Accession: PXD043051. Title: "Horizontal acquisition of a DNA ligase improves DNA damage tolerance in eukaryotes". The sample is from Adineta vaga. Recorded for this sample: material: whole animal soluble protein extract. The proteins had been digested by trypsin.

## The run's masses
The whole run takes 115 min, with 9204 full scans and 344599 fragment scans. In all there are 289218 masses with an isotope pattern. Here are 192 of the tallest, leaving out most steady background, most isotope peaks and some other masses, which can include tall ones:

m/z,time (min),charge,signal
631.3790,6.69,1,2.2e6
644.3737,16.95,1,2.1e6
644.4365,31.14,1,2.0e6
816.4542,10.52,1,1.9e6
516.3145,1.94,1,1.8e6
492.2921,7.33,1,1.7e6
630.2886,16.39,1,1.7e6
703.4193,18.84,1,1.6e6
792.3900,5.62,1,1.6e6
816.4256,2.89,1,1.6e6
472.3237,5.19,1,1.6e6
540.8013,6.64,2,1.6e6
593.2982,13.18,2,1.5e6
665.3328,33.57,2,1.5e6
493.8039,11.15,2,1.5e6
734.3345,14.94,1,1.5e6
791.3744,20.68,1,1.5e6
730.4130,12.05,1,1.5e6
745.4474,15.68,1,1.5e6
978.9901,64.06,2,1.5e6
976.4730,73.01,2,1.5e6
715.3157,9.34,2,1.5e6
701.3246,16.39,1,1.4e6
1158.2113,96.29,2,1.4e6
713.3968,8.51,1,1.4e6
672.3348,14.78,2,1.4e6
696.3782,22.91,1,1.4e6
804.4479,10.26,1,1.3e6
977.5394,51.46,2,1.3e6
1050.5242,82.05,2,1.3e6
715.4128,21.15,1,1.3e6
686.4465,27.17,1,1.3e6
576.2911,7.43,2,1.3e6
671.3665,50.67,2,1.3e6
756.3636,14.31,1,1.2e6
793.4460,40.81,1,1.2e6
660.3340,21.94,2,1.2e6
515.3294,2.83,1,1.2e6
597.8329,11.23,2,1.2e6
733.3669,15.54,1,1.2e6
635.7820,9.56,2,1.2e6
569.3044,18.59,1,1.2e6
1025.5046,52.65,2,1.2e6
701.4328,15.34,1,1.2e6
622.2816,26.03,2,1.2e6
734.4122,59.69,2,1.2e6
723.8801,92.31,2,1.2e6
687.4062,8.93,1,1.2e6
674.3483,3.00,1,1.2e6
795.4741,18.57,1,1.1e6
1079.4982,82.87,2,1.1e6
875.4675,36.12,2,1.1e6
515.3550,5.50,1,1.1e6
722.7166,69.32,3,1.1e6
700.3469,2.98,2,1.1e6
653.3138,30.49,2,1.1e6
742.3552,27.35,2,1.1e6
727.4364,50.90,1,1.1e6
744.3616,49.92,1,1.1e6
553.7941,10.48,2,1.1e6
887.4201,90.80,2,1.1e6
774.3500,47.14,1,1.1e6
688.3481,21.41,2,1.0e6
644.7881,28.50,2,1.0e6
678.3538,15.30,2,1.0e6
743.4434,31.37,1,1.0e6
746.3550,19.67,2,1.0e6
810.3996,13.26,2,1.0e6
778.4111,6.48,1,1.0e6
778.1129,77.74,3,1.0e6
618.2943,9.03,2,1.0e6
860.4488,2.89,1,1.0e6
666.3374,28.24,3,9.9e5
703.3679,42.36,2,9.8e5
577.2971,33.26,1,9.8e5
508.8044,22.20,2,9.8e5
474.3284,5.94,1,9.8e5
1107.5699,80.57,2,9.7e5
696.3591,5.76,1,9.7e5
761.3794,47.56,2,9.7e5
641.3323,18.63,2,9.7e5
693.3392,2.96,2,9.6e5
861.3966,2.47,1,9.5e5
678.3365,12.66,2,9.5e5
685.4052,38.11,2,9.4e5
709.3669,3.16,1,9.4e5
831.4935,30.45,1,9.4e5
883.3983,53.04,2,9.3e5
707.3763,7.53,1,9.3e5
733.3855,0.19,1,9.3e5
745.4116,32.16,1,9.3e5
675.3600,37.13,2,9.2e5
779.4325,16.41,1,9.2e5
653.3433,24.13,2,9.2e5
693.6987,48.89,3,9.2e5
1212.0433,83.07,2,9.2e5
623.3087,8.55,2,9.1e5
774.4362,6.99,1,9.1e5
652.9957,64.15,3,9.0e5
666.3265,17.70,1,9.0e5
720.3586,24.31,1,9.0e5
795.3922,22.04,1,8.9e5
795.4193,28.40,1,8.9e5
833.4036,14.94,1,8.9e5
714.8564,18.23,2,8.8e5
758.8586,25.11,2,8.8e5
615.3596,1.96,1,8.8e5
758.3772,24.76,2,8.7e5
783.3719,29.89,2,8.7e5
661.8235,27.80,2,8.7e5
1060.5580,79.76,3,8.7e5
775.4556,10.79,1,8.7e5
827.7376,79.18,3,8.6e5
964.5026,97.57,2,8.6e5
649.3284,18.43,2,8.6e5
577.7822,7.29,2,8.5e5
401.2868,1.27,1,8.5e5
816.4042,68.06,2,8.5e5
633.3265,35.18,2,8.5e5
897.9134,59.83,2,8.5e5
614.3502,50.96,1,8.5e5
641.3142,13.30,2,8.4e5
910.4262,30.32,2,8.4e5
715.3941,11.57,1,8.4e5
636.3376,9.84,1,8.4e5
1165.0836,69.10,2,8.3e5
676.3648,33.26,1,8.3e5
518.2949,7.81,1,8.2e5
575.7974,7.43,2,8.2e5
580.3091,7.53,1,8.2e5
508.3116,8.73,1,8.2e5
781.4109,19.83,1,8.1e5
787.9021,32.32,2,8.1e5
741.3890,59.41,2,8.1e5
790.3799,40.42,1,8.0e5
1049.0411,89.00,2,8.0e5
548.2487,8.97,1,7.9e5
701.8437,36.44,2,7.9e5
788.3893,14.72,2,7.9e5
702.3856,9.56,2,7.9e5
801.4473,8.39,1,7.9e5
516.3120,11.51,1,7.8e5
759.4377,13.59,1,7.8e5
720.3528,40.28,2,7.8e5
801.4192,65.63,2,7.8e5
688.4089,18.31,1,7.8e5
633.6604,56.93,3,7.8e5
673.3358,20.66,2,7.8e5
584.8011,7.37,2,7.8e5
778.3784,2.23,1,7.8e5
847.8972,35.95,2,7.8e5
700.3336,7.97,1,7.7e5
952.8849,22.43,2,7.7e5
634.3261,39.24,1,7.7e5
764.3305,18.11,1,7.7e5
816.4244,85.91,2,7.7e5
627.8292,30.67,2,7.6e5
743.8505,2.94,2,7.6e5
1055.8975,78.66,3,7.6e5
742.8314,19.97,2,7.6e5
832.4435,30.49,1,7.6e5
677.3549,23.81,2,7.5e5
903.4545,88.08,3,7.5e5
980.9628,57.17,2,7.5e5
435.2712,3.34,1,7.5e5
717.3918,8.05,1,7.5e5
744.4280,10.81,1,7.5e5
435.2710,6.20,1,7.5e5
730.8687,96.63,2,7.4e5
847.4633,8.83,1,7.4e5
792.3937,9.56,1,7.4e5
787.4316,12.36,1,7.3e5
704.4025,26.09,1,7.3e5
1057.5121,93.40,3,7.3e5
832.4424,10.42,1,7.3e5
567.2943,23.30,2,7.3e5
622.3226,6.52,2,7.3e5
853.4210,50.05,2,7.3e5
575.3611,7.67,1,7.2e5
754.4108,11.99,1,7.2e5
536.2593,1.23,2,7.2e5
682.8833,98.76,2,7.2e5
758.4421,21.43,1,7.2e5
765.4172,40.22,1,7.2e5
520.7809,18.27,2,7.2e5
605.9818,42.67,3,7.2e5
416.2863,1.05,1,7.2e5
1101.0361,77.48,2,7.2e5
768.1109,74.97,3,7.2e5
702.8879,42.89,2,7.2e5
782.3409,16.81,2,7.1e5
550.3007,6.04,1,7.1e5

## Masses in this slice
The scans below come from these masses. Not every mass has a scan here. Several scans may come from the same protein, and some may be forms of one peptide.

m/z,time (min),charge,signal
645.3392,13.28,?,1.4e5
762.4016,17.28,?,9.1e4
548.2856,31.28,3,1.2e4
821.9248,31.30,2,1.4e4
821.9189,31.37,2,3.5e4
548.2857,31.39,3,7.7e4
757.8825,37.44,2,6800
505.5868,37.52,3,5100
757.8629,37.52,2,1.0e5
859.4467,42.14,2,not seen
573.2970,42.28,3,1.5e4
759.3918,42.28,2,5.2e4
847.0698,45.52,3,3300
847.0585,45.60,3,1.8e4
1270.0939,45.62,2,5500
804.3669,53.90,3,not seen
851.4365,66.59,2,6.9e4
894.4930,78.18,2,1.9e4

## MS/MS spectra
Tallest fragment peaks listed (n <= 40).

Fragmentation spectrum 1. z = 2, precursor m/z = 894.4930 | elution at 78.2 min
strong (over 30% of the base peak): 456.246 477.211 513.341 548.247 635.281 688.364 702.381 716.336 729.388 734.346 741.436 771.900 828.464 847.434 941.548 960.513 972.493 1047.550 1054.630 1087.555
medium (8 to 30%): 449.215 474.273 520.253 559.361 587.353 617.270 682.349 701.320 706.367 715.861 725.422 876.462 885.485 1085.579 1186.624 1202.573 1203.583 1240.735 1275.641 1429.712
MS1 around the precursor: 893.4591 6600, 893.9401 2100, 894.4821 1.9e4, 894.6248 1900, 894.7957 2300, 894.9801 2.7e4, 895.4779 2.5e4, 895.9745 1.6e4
Ions assigned:
513.341 y5
741.436 y7 +PM
828.464 y8 +S
941.548 y9 +I
1054.630 y10 +L
1240.735 y12 +SV
477.211 b4
548.247 b5 +A
635.281 b6 +S
734.346 b7 +V
847.434 b8 +L
960.513 b9 +I
1047.550 b10 +S
1275.641 b12 +PM
1429.712 b14 +PG
771.900 b15++ +I
617.270 b6-H2O
716.336 b7-H2O
449.215 a4
520.253 a5
885.485 parent-H2O++
Possible peptides:
- [Glu->pyro-Glu]-EIDHASVLISPMPGIVK (65%)
- anything else (35%)
Protein: a variant or close relative of propionyl-CoA carboxylase (JYZ213_LOCUS39092, A0A815MG76, Adineta steineri), if the peptide is right

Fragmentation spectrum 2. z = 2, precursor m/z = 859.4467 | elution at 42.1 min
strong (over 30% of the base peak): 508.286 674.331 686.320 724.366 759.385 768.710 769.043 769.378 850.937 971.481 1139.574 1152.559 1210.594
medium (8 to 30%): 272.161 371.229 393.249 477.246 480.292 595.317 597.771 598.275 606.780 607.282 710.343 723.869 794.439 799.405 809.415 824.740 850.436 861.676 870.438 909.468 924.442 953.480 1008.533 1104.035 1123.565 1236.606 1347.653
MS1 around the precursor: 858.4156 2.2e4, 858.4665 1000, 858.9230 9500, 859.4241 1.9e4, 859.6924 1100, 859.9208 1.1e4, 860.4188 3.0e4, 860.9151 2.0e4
Ions assigned:
393.249 y3 +FVK
794.439 y7
909.468 y8 +D
1008.533 y9 +V
1123.565 y10 +D
1210.594 y11 +S
1347.653 y12 +H
674.331 y12++
723.869 y13++ +V
759.385 y14++ +A
272.161 b3 +TVA
371.229 b4 +V
508.286 b5 +H
595.317 b6 +S
710.343 b7 +D
809.415 b8 +V
924.442 b9 +D
606.780 b12++ +SNS
597.771 b12-H2O++
480.292 a5
850.436 parent-H2O++
850.937 parent-NH3++
598.275 b12-H2O++ 13C
607.282 b12++ 13C
Possible peptides:
- TVAVHSDVDSNSLFVK (99%)
Protein: propionyl-CoA carboxylase (JYZ213_LOCUS39092, A0A815MG76, Adineta steineri)

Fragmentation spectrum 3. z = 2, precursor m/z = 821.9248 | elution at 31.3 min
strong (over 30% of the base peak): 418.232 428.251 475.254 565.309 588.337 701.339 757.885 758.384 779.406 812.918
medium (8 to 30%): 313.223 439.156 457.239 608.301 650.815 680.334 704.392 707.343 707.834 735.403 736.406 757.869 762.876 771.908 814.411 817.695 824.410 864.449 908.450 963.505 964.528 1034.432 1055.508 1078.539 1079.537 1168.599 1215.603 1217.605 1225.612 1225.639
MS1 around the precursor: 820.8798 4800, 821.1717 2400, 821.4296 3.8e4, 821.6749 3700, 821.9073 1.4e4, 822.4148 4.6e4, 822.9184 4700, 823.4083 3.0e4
Ions assigned:
418.232 y4
475.254 y5 +G
588.337 y6 +I
735.403 y7 +F
864.449 y8 +E
963.505 y9 +V
1078.539 y10 +N[Deamidated]
1215.603 y11 +H
608.301 y11++
701.339 y13++ +AD
757.885 y14++ +L
313.223 b3 +KLA
428.251 b4 +D
565.309 b5 +H
680.334 b6 +N[Deamidated]
779.406 b7 +V
908.450 b8 +E
1055.508 b9 +F
1168.599 b10 +I
1225.612 b11 +G
457.239 y5-H2O
812.918 parent-H2O++
439.156 int. ADHN[Deamidated]
Possible peptides:
- KLADHN[Deamidated]VEFIGPSSK (99%)
Protein: a variant or close relative of propionyl-CoA carboxylase (JYZ213_LOCUS39092, A0A815MG76, Adineta steineri)

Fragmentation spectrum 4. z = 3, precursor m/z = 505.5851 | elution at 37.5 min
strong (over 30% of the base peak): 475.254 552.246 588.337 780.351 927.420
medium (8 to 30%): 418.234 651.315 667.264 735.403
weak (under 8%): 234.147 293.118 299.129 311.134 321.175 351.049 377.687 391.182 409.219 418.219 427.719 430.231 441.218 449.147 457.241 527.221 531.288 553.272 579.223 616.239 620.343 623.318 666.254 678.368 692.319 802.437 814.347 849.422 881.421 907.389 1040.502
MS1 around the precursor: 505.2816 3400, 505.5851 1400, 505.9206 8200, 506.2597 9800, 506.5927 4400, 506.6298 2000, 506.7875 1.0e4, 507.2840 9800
Relative to scan 3, this peptide measures about 128.10 Da lighter. Shared peaks include scan 3's y4, y5, y6 and y7. Moved by the same mass: scan 3's b6 to 552.246 (b5 here), b7 to 651.315 (b6 here), b8 to 780.351 (b7 here), b9 to 927.420 (b8 here), b10 to 1040.502 (b9 here).
Ions assigned:
234.147 y2 +SK
321.175 y3 +S
418.234 y4 +P
475.254 y5 +G
588.337 y6 +I
735.403 y7 +F
552.246 b5
651.315 b6 +V
780.351 b7 +E
927.420 b8 +F
1040.502 b9 +I
457.241 y5-H2O
692.319 y13-H2O++
623.318 a6
Possible peptides:
- LADHN[Deamidated]VEFIGPSSK (95%)
Protein: a variant or close relative of propionyl-CoA carboxylase (JYZ213_LOCUS39092, A0A815MG76, Adineta steineri)

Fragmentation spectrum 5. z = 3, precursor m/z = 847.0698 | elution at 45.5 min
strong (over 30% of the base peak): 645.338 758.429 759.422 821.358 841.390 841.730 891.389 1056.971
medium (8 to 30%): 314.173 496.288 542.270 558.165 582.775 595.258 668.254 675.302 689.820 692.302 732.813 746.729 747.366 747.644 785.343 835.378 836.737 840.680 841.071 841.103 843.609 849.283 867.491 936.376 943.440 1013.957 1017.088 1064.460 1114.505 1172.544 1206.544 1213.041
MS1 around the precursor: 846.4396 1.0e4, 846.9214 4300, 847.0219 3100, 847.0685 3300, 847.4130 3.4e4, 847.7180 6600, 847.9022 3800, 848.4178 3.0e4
Ions assigned:
692.302 y5
821.358 y6 +E
936.376 y7 +D
1064.460 y8 +K
675.302 y11++ +GEV
732.813 y12++ +D
891.389 y15++ +PGY
1056.971 y18++ +SMI
645.338 b6
758.429 b7 +I
496.288 b5-H2O
314.173 b6-H2O++
841.071 parent-H2O+++
841.390 parent-NH3+++
841.730 parent-NH3+++ 13C
Possible peptides:
- KANISMIPGYDGEVKDEEEC[Carbamidomethyl]VR (90%)
Protein: a variant or close relative of propionyl-CoA carboxylase (JYZ213_LOCUS39092, A0A815MG76, Adineta steineri)

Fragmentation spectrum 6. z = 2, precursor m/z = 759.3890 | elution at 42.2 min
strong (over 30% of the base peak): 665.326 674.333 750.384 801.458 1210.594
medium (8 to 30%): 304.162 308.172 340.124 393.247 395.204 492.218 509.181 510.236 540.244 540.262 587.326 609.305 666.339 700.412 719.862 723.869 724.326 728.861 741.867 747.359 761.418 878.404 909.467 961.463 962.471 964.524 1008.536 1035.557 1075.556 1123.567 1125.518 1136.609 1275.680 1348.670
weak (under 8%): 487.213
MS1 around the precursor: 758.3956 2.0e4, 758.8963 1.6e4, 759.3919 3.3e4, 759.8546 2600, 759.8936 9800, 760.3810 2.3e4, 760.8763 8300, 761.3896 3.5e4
Against scan 2, this peptide measures about 200.12 Da lighter. The peaks in common include scan 2's y3, y8, y9, y10, y11, y12++ and y13++. Shifted by that mass: that scan's b5 to 308.172 (b3 here), b6 to 395.204 (b4 here), b7 to 510.236 (b5 here), b8 to 609.305 (b6 here), b9 to 724.326 (b7 here).
Ions assigned:
393.247 y3 +FVK
909.467 y8
1008.536 y9 +V
1123.567 y10 +D
1210.594 y11 +S
674.333 y12++ +H
723.869 y13++ +V
308.172 b3 +AVH
395.204 b4 +S
510.236 b5 +D
609.305 b6 +V
724.326 b7 +D
1125.518 b11
665.326 y12-H2O++
492.218 b5-H2O
750.384 parent-H2O++
340.124 int. HSD
Possible peptides:
- AVHSDVDSNSLFVK (99%)
Protein: propionyl-CoA carboxylase (JYZ213_LOCUS39092, A0A815MG76, Adineta steineri)

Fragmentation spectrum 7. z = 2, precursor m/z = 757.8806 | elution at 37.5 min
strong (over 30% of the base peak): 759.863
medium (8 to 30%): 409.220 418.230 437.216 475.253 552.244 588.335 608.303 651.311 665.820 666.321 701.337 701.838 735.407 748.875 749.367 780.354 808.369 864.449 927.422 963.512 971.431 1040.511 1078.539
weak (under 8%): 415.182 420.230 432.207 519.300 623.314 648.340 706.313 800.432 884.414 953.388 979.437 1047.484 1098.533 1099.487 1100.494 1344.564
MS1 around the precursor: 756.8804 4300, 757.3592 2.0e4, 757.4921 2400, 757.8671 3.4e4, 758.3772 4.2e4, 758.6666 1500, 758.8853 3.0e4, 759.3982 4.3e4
Same neutral mass as scan 4, at another charge and at about the same time. Recurring here: scan 4's b6, b7, b8, b9, y4, y5, y6 and y7.
Ions assigned:
418.230 y4
475.253 y5 +G
588.335 y6 +I
735.407 y7 +F
864.449 y8 +E
963.512 y9 +V
1078.539 y10 +N[Deamidated]
608.303 y11++ +H
665.820 y12++ +D
701.337 y13++ +A
437.216 b4
552.244 b5 +N[Deamidated]
651.311 b6 +V
780.354 b7 +E
927.422 b8 +F
1040.511 b9 +I
409.220 a4
623.314 a6
748.875 parent-H2O++
749.367 parent-NH3++
666.321 y12++ 13C
701.838 y13++ 13C
Possible peptides:
- LADHN[Deamidated]VEFIGPSSK (99%)
Protein: a variant or close relative of propionyl-CoA carboxylase (JYZ213_LOCUS39092, A0A815MG76, Adineta steineri)

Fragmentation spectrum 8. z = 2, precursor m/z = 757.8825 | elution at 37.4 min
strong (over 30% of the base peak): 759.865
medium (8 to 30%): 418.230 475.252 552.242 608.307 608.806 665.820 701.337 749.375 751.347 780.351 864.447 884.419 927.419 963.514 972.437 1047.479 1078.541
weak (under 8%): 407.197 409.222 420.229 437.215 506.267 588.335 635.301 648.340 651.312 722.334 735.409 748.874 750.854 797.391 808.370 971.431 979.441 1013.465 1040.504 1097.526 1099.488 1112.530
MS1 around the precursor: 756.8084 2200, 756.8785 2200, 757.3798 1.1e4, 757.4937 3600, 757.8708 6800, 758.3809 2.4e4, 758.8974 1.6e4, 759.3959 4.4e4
The same precursor as scan 7 and at about the same time. The peaks in common include scan 7's y6, y7, y8, y9, y10, y11++, y12++ and y13++.
Ions assigned:
418.230 y4
475.252 y5 +G
588.335 y6 +I
735.409 y7 +F
864.447 y8 +E
963.514 y9 +V
1078.541 y10 +N[Deamidated]
608.307 y11++ +H
665.820 y12++ +D
701.337 y13++ +A
437.215 b4
552.242 b5 +N[Deamidated]
651.312 b6 +V
780.351 b7 +E
927.419 b8 +F
1040.504 b9 +I
1097.526 b10 +G
409.222 a4
748.874 parent-H2O++
608.806 y11++ 13C
749.375 parent-H2O++ 13C
Possible peptides:
- LADHN[Deamidated]VEFIGPSSK (99%)
Protein: a variant or close relative of propionyl-CoA carboxylase (JYZ213_LOCUS39092, A0A815MG76, Adineta steineri)

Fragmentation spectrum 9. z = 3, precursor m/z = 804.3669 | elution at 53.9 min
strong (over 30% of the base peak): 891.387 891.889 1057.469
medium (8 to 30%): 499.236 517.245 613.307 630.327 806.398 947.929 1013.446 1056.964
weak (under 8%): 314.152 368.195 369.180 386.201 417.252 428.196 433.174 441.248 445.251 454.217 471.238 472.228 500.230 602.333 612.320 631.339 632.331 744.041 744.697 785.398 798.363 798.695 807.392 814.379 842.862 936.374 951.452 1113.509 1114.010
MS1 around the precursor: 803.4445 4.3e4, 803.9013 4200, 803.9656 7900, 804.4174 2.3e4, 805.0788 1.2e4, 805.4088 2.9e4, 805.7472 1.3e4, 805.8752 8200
Against scan 5, this peptide measures about 128.11 Da lighter. Recurring here: that scan's y7, y15++ and y18++. Moved by the same mass: scan 5's b7 to 630.327 (b6 here).
Ions assigned:
936.374 y7
842.862 y14++
891.387 y15++ +P
947.929 y16++ +I
1013.446 y17++ +M
1056.964 y18++ +S
1113.509 y19++ +I
386.201 b4
517.245 b5 +M
630.327 b6 +I
368.195 b4-H2O
369.180 b4-NH3
499.236 b5-H2O
612.320 b6-H2O
613.307 b6-NH3
602.333 a6
798.363 parent-H2O+++
798.695 parent-NH3+++
433.174 int. PGYD
445.251 int. ISMI
891.889 y15++ 13C
1057.469 y18++ 13C
1114.010 y19++ 13C
Possible peptides:
- ANISMIPGYDGEVKDEEEC[Carbamidomethyl]VR (90%)
Protein: a variant or close relative of propionyl-CoA carboxylase (JYZ213_LOCUS39092, A0A815MG76, Adineta steineri)

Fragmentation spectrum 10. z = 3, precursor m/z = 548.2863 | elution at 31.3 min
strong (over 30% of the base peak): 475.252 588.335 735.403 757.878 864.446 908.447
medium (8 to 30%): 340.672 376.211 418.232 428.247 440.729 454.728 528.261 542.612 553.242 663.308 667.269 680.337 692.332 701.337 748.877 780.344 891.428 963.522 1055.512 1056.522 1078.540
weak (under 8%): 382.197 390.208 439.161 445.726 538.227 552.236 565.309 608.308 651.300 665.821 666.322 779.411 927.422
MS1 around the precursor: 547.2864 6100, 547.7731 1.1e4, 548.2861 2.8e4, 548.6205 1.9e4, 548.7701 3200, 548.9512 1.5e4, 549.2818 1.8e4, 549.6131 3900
The same neutral mass as scan 3, in a different charge state and at about the same time. Shared peaks include scan 3's y6, y7, y8, y9, y10, y11++, y13++ and y14++.
Ions assigned:
418.232 y4
475.252 y5 +G
588.335 y6 +I
735.403 y7 +F
864.446 y8 +E
963.522 y9 +V
1078.540 y10 +N[Deamidated]
608.308 y11++ +H
665.821 y12++ +D
701.337 y13++ +A
757.878 y14++ +L
428.247 b4
565.309 b5 +H
680.337 b6 +N[Deamidated]
340.672 b6++
779.411 b7 +V
390.208 b7++
908.447 b8 +E
454.728 b8++
1055.512 b9 +F
528.261 b9++
748.877 b14++
692.332 y13-H2O++
663.308 b6-NH3
891.428 b8-NH3
445.726 b8-H2O++
542.612 parent-NH3+++
666.322 y12++ 13C
Possible peptides:
- KLADHN[Deamidated]VEFIGPSSK (99%)
Protein: a variant or close relative of propionyl-CoA carboxylase (JYZ213_LOCUS39092, A0A815MG76, Adineta steineri)

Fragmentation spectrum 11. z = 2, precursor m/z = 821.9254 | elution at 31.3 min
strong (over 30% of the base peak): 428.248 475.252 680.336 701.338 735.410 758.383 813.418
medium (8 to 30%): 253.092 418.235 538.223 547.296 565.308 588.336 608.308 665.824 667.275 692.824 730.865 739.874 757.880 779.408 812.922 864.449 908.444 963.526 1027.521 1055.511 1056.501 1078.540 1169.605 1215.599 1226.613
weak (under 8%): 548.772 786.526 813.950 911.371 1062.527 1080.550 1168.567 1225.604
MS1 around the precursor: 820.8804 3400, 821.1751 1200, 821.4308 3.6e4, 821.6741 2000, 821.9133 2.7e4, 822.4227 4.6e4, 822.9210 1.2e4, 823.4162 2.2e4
Same neutral mass as scan 10, in a different charge state and at about the same time. Recurring here: that scan's y7, y8, y9, y10, y11++, y12++, y13++ and y14++.
Ions assigned:
418.235 y4
475.252 y5 +G
588.336 y6 +I
735.410 y7 +F
864.449 y8 +E
963.526 y9 +V
1078.540 y10 +N[Deamidated]
1215.599 y11 +H
608.308 y11++
665.824 y12++ +D
701.338 y13++ +A
757.880 y14++ +L
428.248 b4
565.308 b5 +H
680.336 b6 +N[Deamidated]
779.408 b7 +V
908.444 b8 +E
1055.511 b9 +F
1225.604 b11 +IG
692.824 y13-NH3++
547.296 b5-H2O
739.874 b14-H2O++
1027.521 a9
812.922 parent-H2O++
813.418 parent-NH3++
253.092 int. DH
758.383 y14++ 13C
1226.613 b11 13C
Possible peptides:
- KLADHN[Deamidated]VEFIGPSSK (99%)
Protein: a variant or close relative of propionyl-CoA carboxylase (JYZ213_LOCUS39092, A0A815MG76, Adineta steineri)

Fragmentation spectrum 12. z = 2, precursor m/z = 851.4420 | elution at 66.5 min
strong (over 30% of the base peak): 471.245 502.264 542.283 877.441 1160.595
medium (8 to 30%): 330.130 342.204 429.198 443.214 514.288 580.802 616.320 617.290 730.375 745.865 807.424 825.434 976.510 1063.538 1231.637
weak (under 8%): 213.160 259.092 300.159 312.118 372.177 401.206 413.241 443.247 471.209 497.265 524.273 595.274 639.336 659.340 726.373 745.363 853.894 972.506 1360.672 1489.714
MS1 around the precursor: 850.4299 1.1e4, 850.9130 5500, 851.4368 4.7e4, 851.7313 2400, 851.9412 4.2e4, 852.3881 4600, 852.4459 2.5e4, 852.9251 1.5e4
Ions assigned:
502.264 y4
617.290 y5 +D
730.375 y6 +L
877.441 y7 +F
976.510 y8 +V
1063.538 y9 +S
1160.595 y10 +P
580.802 y10++
1231.637 y11 +A
616.320 y11++
1360.672 y12 +E
1489.714 y13 +E
745.363 y13++
213.160 b2 +VI
342.204 b3 +E
471.245 b4 +E
542.283 b5 +A
639.336 b6 +P
726.373 b7 +S
825.434 b8 +V
972.506 b9 +F
524.273 b5-H2O
807.424 b8-H2O
443.247 a4
514.288 a5
259.092 int. EE
312.118 int. EEA-H2O
330.130 int. EEA
372.177 int. IEE
443.214 int. IEEA
659.340 int. PSVFLD
745.865 y13++ 13C
Possible peptides:
- VIEEAPSVFLDPETR (99%)
Protein: a variant or close relative of propionyl-CoA carboxylase (JYZ213_LOCUS39092, A0A815MG76, Adineta steineri)

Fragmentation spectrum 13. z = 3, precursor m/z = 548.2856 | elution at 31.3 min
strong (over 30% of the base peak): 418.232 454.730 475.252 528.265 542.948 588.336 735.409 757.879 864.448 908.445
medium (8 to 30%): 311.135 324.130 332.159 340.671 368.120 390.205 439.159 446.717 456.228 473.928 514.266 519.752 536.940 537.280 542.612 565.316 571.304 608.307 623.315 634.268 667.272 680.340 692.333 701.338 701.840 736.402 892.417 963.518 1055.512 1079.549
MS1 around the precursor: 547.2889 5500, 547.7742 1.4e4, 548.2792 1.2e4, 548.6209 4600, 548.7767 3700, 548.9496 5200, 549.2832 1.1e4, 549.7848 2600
The same neutral mass as scan 3, at another charge and at about the same time. Shared peaks include that scan's y5, y6, y7, y8, y9, y11++, y13++ and y14++.
Ions assigned:
418.232 y4
475.252 y5 +G
588.336 y6 +I
735.409 y7 +F
864.448 y8 +E
963.518 y9 +V
608.307 y11++ +HN[Deamidated]
701.338 y13++ +AD
757.879 y14++ +L
565.316 b5
680.340 b6 +N[Deamidated]
340.671 b6++
390.205 b7++ +V
908.445 b8 +E
454.730 b8++
1055.512 b9 +F
528.265 b9++
571.304 y6-NH3
692.333 y13-H2O++
332.159 b6-NH3++
519.752 b9-NH3++
542.612 parent-NH3+++
324.130 int. ADH
368.120 int. DHN[Deamidated]
439.159 int. ADHN[Deamidated]
Possible peptides:
- KLADHN[Deamidated]VEFIGPSSK (98%)
Protein: a variant or close relative of propionyl-CoA carboxylase (JYZ213_LOCUS39092, A0A815MG76, Adineta steineri)

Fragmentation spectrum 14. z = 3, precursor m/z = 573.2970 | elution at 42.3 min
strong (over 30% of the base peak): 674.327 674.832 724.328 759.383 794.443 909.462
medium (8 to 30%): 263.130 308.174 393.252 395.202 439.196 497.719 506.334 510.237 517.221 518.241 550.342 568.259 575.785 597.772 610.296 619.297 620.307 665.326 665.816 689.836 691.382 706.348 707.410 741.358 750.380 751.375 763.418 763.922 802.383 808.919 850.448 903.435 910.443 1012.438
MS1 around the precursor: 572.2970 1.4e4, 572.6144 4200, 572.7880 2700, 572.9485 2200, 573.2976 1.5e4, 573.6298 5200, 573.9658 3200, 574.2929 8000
Same neutral mass as scan 2, in a different charge state and at about the same time. Shared peaks include scan 2's y3, y7, y8, y12++ and y14++.
Ions assigned:
393.252 y3 +FVK
506.334 y4 +L
707.410 y6 +NS
794.443 y7 +S
909.462 y8 +D
674.327 y12++
759.383 y14++ +AV
808.919 y15++ +V
665.326 y12-H2O++
665.816 y12-NH3++
750.380 y14-H2O++
597.772 b12-H2O++
308.174 int. AVH
395.202 int. AVHS
439.196 int. VHSD
674.832 y12++ 13C
Possible peptides:
- TVAVHSDVDSNSLFVK (99%)
Protein: propionyl-CoA carboxylase (JYZ213_LOCUS39092, A0A815MG76, Adineta steineri)

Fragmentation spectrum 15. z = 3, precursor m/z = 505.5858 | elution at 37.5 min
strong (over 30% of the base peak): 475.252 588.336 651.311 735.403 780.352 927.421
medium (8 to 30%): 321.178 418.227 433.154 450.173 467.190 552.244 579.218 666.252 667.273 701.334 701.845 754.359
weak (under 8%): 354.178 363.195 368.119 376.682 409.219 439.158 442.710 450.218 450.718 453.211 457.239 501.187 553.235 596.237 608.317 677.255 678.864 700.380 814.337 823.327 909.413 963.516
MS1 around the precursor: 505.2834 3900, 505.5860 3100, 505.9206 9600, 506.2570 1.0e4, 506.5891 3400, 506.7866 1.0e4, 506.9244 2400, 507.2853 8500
Same precursor as scan 4 and at about the same time. The peaks in common include that scan's b6, b7, b8, y3, y4, y5, y6 and y7.
Ions assigned:
321.178 y3 +SSK
418.227 y4 +P
475.252 y5 +G
588.336 y6 +I
735.403 y7 +F
963.516 y9 +VE
701.334 y13++
552.244 b5
651.311 b6 +V
780.352 b7 +E
927.421 b8 +F
457.239 y5-H2O
909.413 b8-H2O
368.119 int. DHN[Deamidated]
439.158 int. ADHN[Deamidated]
467.190 int. DHN[Deamidated]V
Possible peptides:
- LADHN[Deamidated]VEFIGPSSK (95%)
Protein: a variant or close relative of propionyl-CoA carboxylase (JYZ213_LOCUS39092, A0A815MG76, Adineta steineri)

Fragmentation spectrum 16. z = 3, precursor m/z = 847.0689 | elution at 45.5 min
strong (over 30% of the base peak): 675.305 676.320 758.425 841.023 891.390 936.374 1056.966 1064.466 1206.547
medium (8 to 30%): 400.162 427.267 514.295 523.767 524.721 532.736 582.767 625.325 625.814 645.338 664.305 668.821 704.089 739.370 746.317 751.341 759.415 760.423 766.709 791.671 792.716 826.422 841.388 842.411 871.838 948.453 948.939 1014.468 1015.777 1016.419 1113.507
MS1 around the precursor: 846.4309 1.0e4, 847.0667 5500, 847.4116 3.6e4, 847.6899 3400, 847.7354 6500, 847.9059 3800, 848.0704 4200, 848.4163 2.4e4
The same precursor as scan 5 and at about the same time. The peaks in common include scan 5's b6, b7, y7, y8, y11++, y15++ and y18++.
Ions assigned:
936.374 y7
1064.466 y8 +K
532.736 y8++
675.305 y11++ +GEV
891.390 y15++
1056.966 y18++ +SMI
1113.507 y19++ +I
427.267 b4
514.295 b5 +S
645.338 b6 +M
758.425 b7 +I
841.388 parent-NH3+++
Possible peptides:
- KANISMIPGYDGEVKDEEEC[Carbamidomethyl]VR (90%)
Protein: a variant or close relative of propionyl-CoA carboxylase (JYZ213_LOCUS39092, A0A815MG76, Adineta steineri)

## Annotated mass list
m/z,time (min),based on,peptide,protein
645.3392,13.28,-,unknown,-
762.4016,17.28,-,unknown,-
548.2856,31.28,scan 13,KLADHN[Deamidated]VEFIGPSSK,a variant or close relative of propionyl-CoA carboxylase (A0A815MG76)
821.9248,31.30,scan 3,KLADHN[Deamidated]VEFIGPSSK,a variant or close relative of propionyl-CoA carboxylase (A0A815MG76)
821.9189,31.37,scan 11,KLADHN[Deamidated]VEFIGPSSK,a variant or close relative of propionyl-CoA carboxylase (A0A815MG76)
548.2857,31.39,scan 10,KLADHN[Deamidated]VEFIGPSSK,a variant or close relative of propionyl-CoA carboxylase (A0A815MG76)
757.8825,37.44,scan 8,LADHN[Deamidated]VEFIGPSSK,a variant or close relative of propionyl-CoA carboxylase (A0A815MG76)
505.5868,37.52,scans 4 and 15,LADHN[Deamidated]VEFIGPSSK,a variant or close relative of propionyl-CoA carboxylase (A0A815MG76)
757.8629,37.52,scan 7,LADHN[Deamidated]VEFIGPSSK,a variant or close relative of propionyl-CoA carboxylase (A0A815MG76)
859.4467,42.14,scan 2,TVAVHSDVDSNSLFVK,propionyl-CoA carboxylase (A0A815MG76)
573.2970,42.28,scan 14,TVAVHSDVDSNSLFVK,propionyl-CoA carboxylase (A0A815MG76)
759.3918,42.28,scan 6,AVHSDVDSNSLFVK,propionyl-CoA carboxylase (A0A815MG76)
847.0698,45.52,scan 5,KANISMIPGYDGEVKDEEEC[Carbamidomethyl]VR,a variant or close relative of propionyl-CoA carboxylase (A0A815MG76)
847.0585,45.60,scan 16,KANISMIPGYDGEVKDEEEC[Carbamidomethyl]VR,a variant or close relative of propionyl-CoA carboxylase (A0A815MG76)
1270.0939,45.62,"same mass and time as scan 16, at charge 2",KANISMIPGYDGEVKDEEEC[Carbamidomethyl]VR,a variant or close relative of propionyl-CoA carboxylase (A0A815MG76)
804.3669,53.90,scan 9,ANISMIPGYDGEVKDEEEC[Carbamidomethyl]VR,a variant or close relative of propionyl-CoA carboxylase (A0A815MG76)
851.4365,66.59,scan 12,VIEEAPSVFLDPETR,a variant or close relative of propionyl-CoA carboxylase (A0A815MG76)
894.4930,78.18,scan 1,[Glu->pyro-Glu]-EIDHASVLISPMPGIVK (uncertain),"a variant or close relative of propionyl-CoA carboxylase (A0A815MG76), if the peptide is right"

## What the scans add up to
- Scans 2, 3, 4, 5, 6, 7, 8, 9, 10, 11, 12, 13, 14, 15 and 16: 7 peptides of propionyl-CoA carboxylase (JYZ213_LOCUS39092, A0A815MG76, Adineta steineri) or of its close relatives. Scan 1 may belong here too.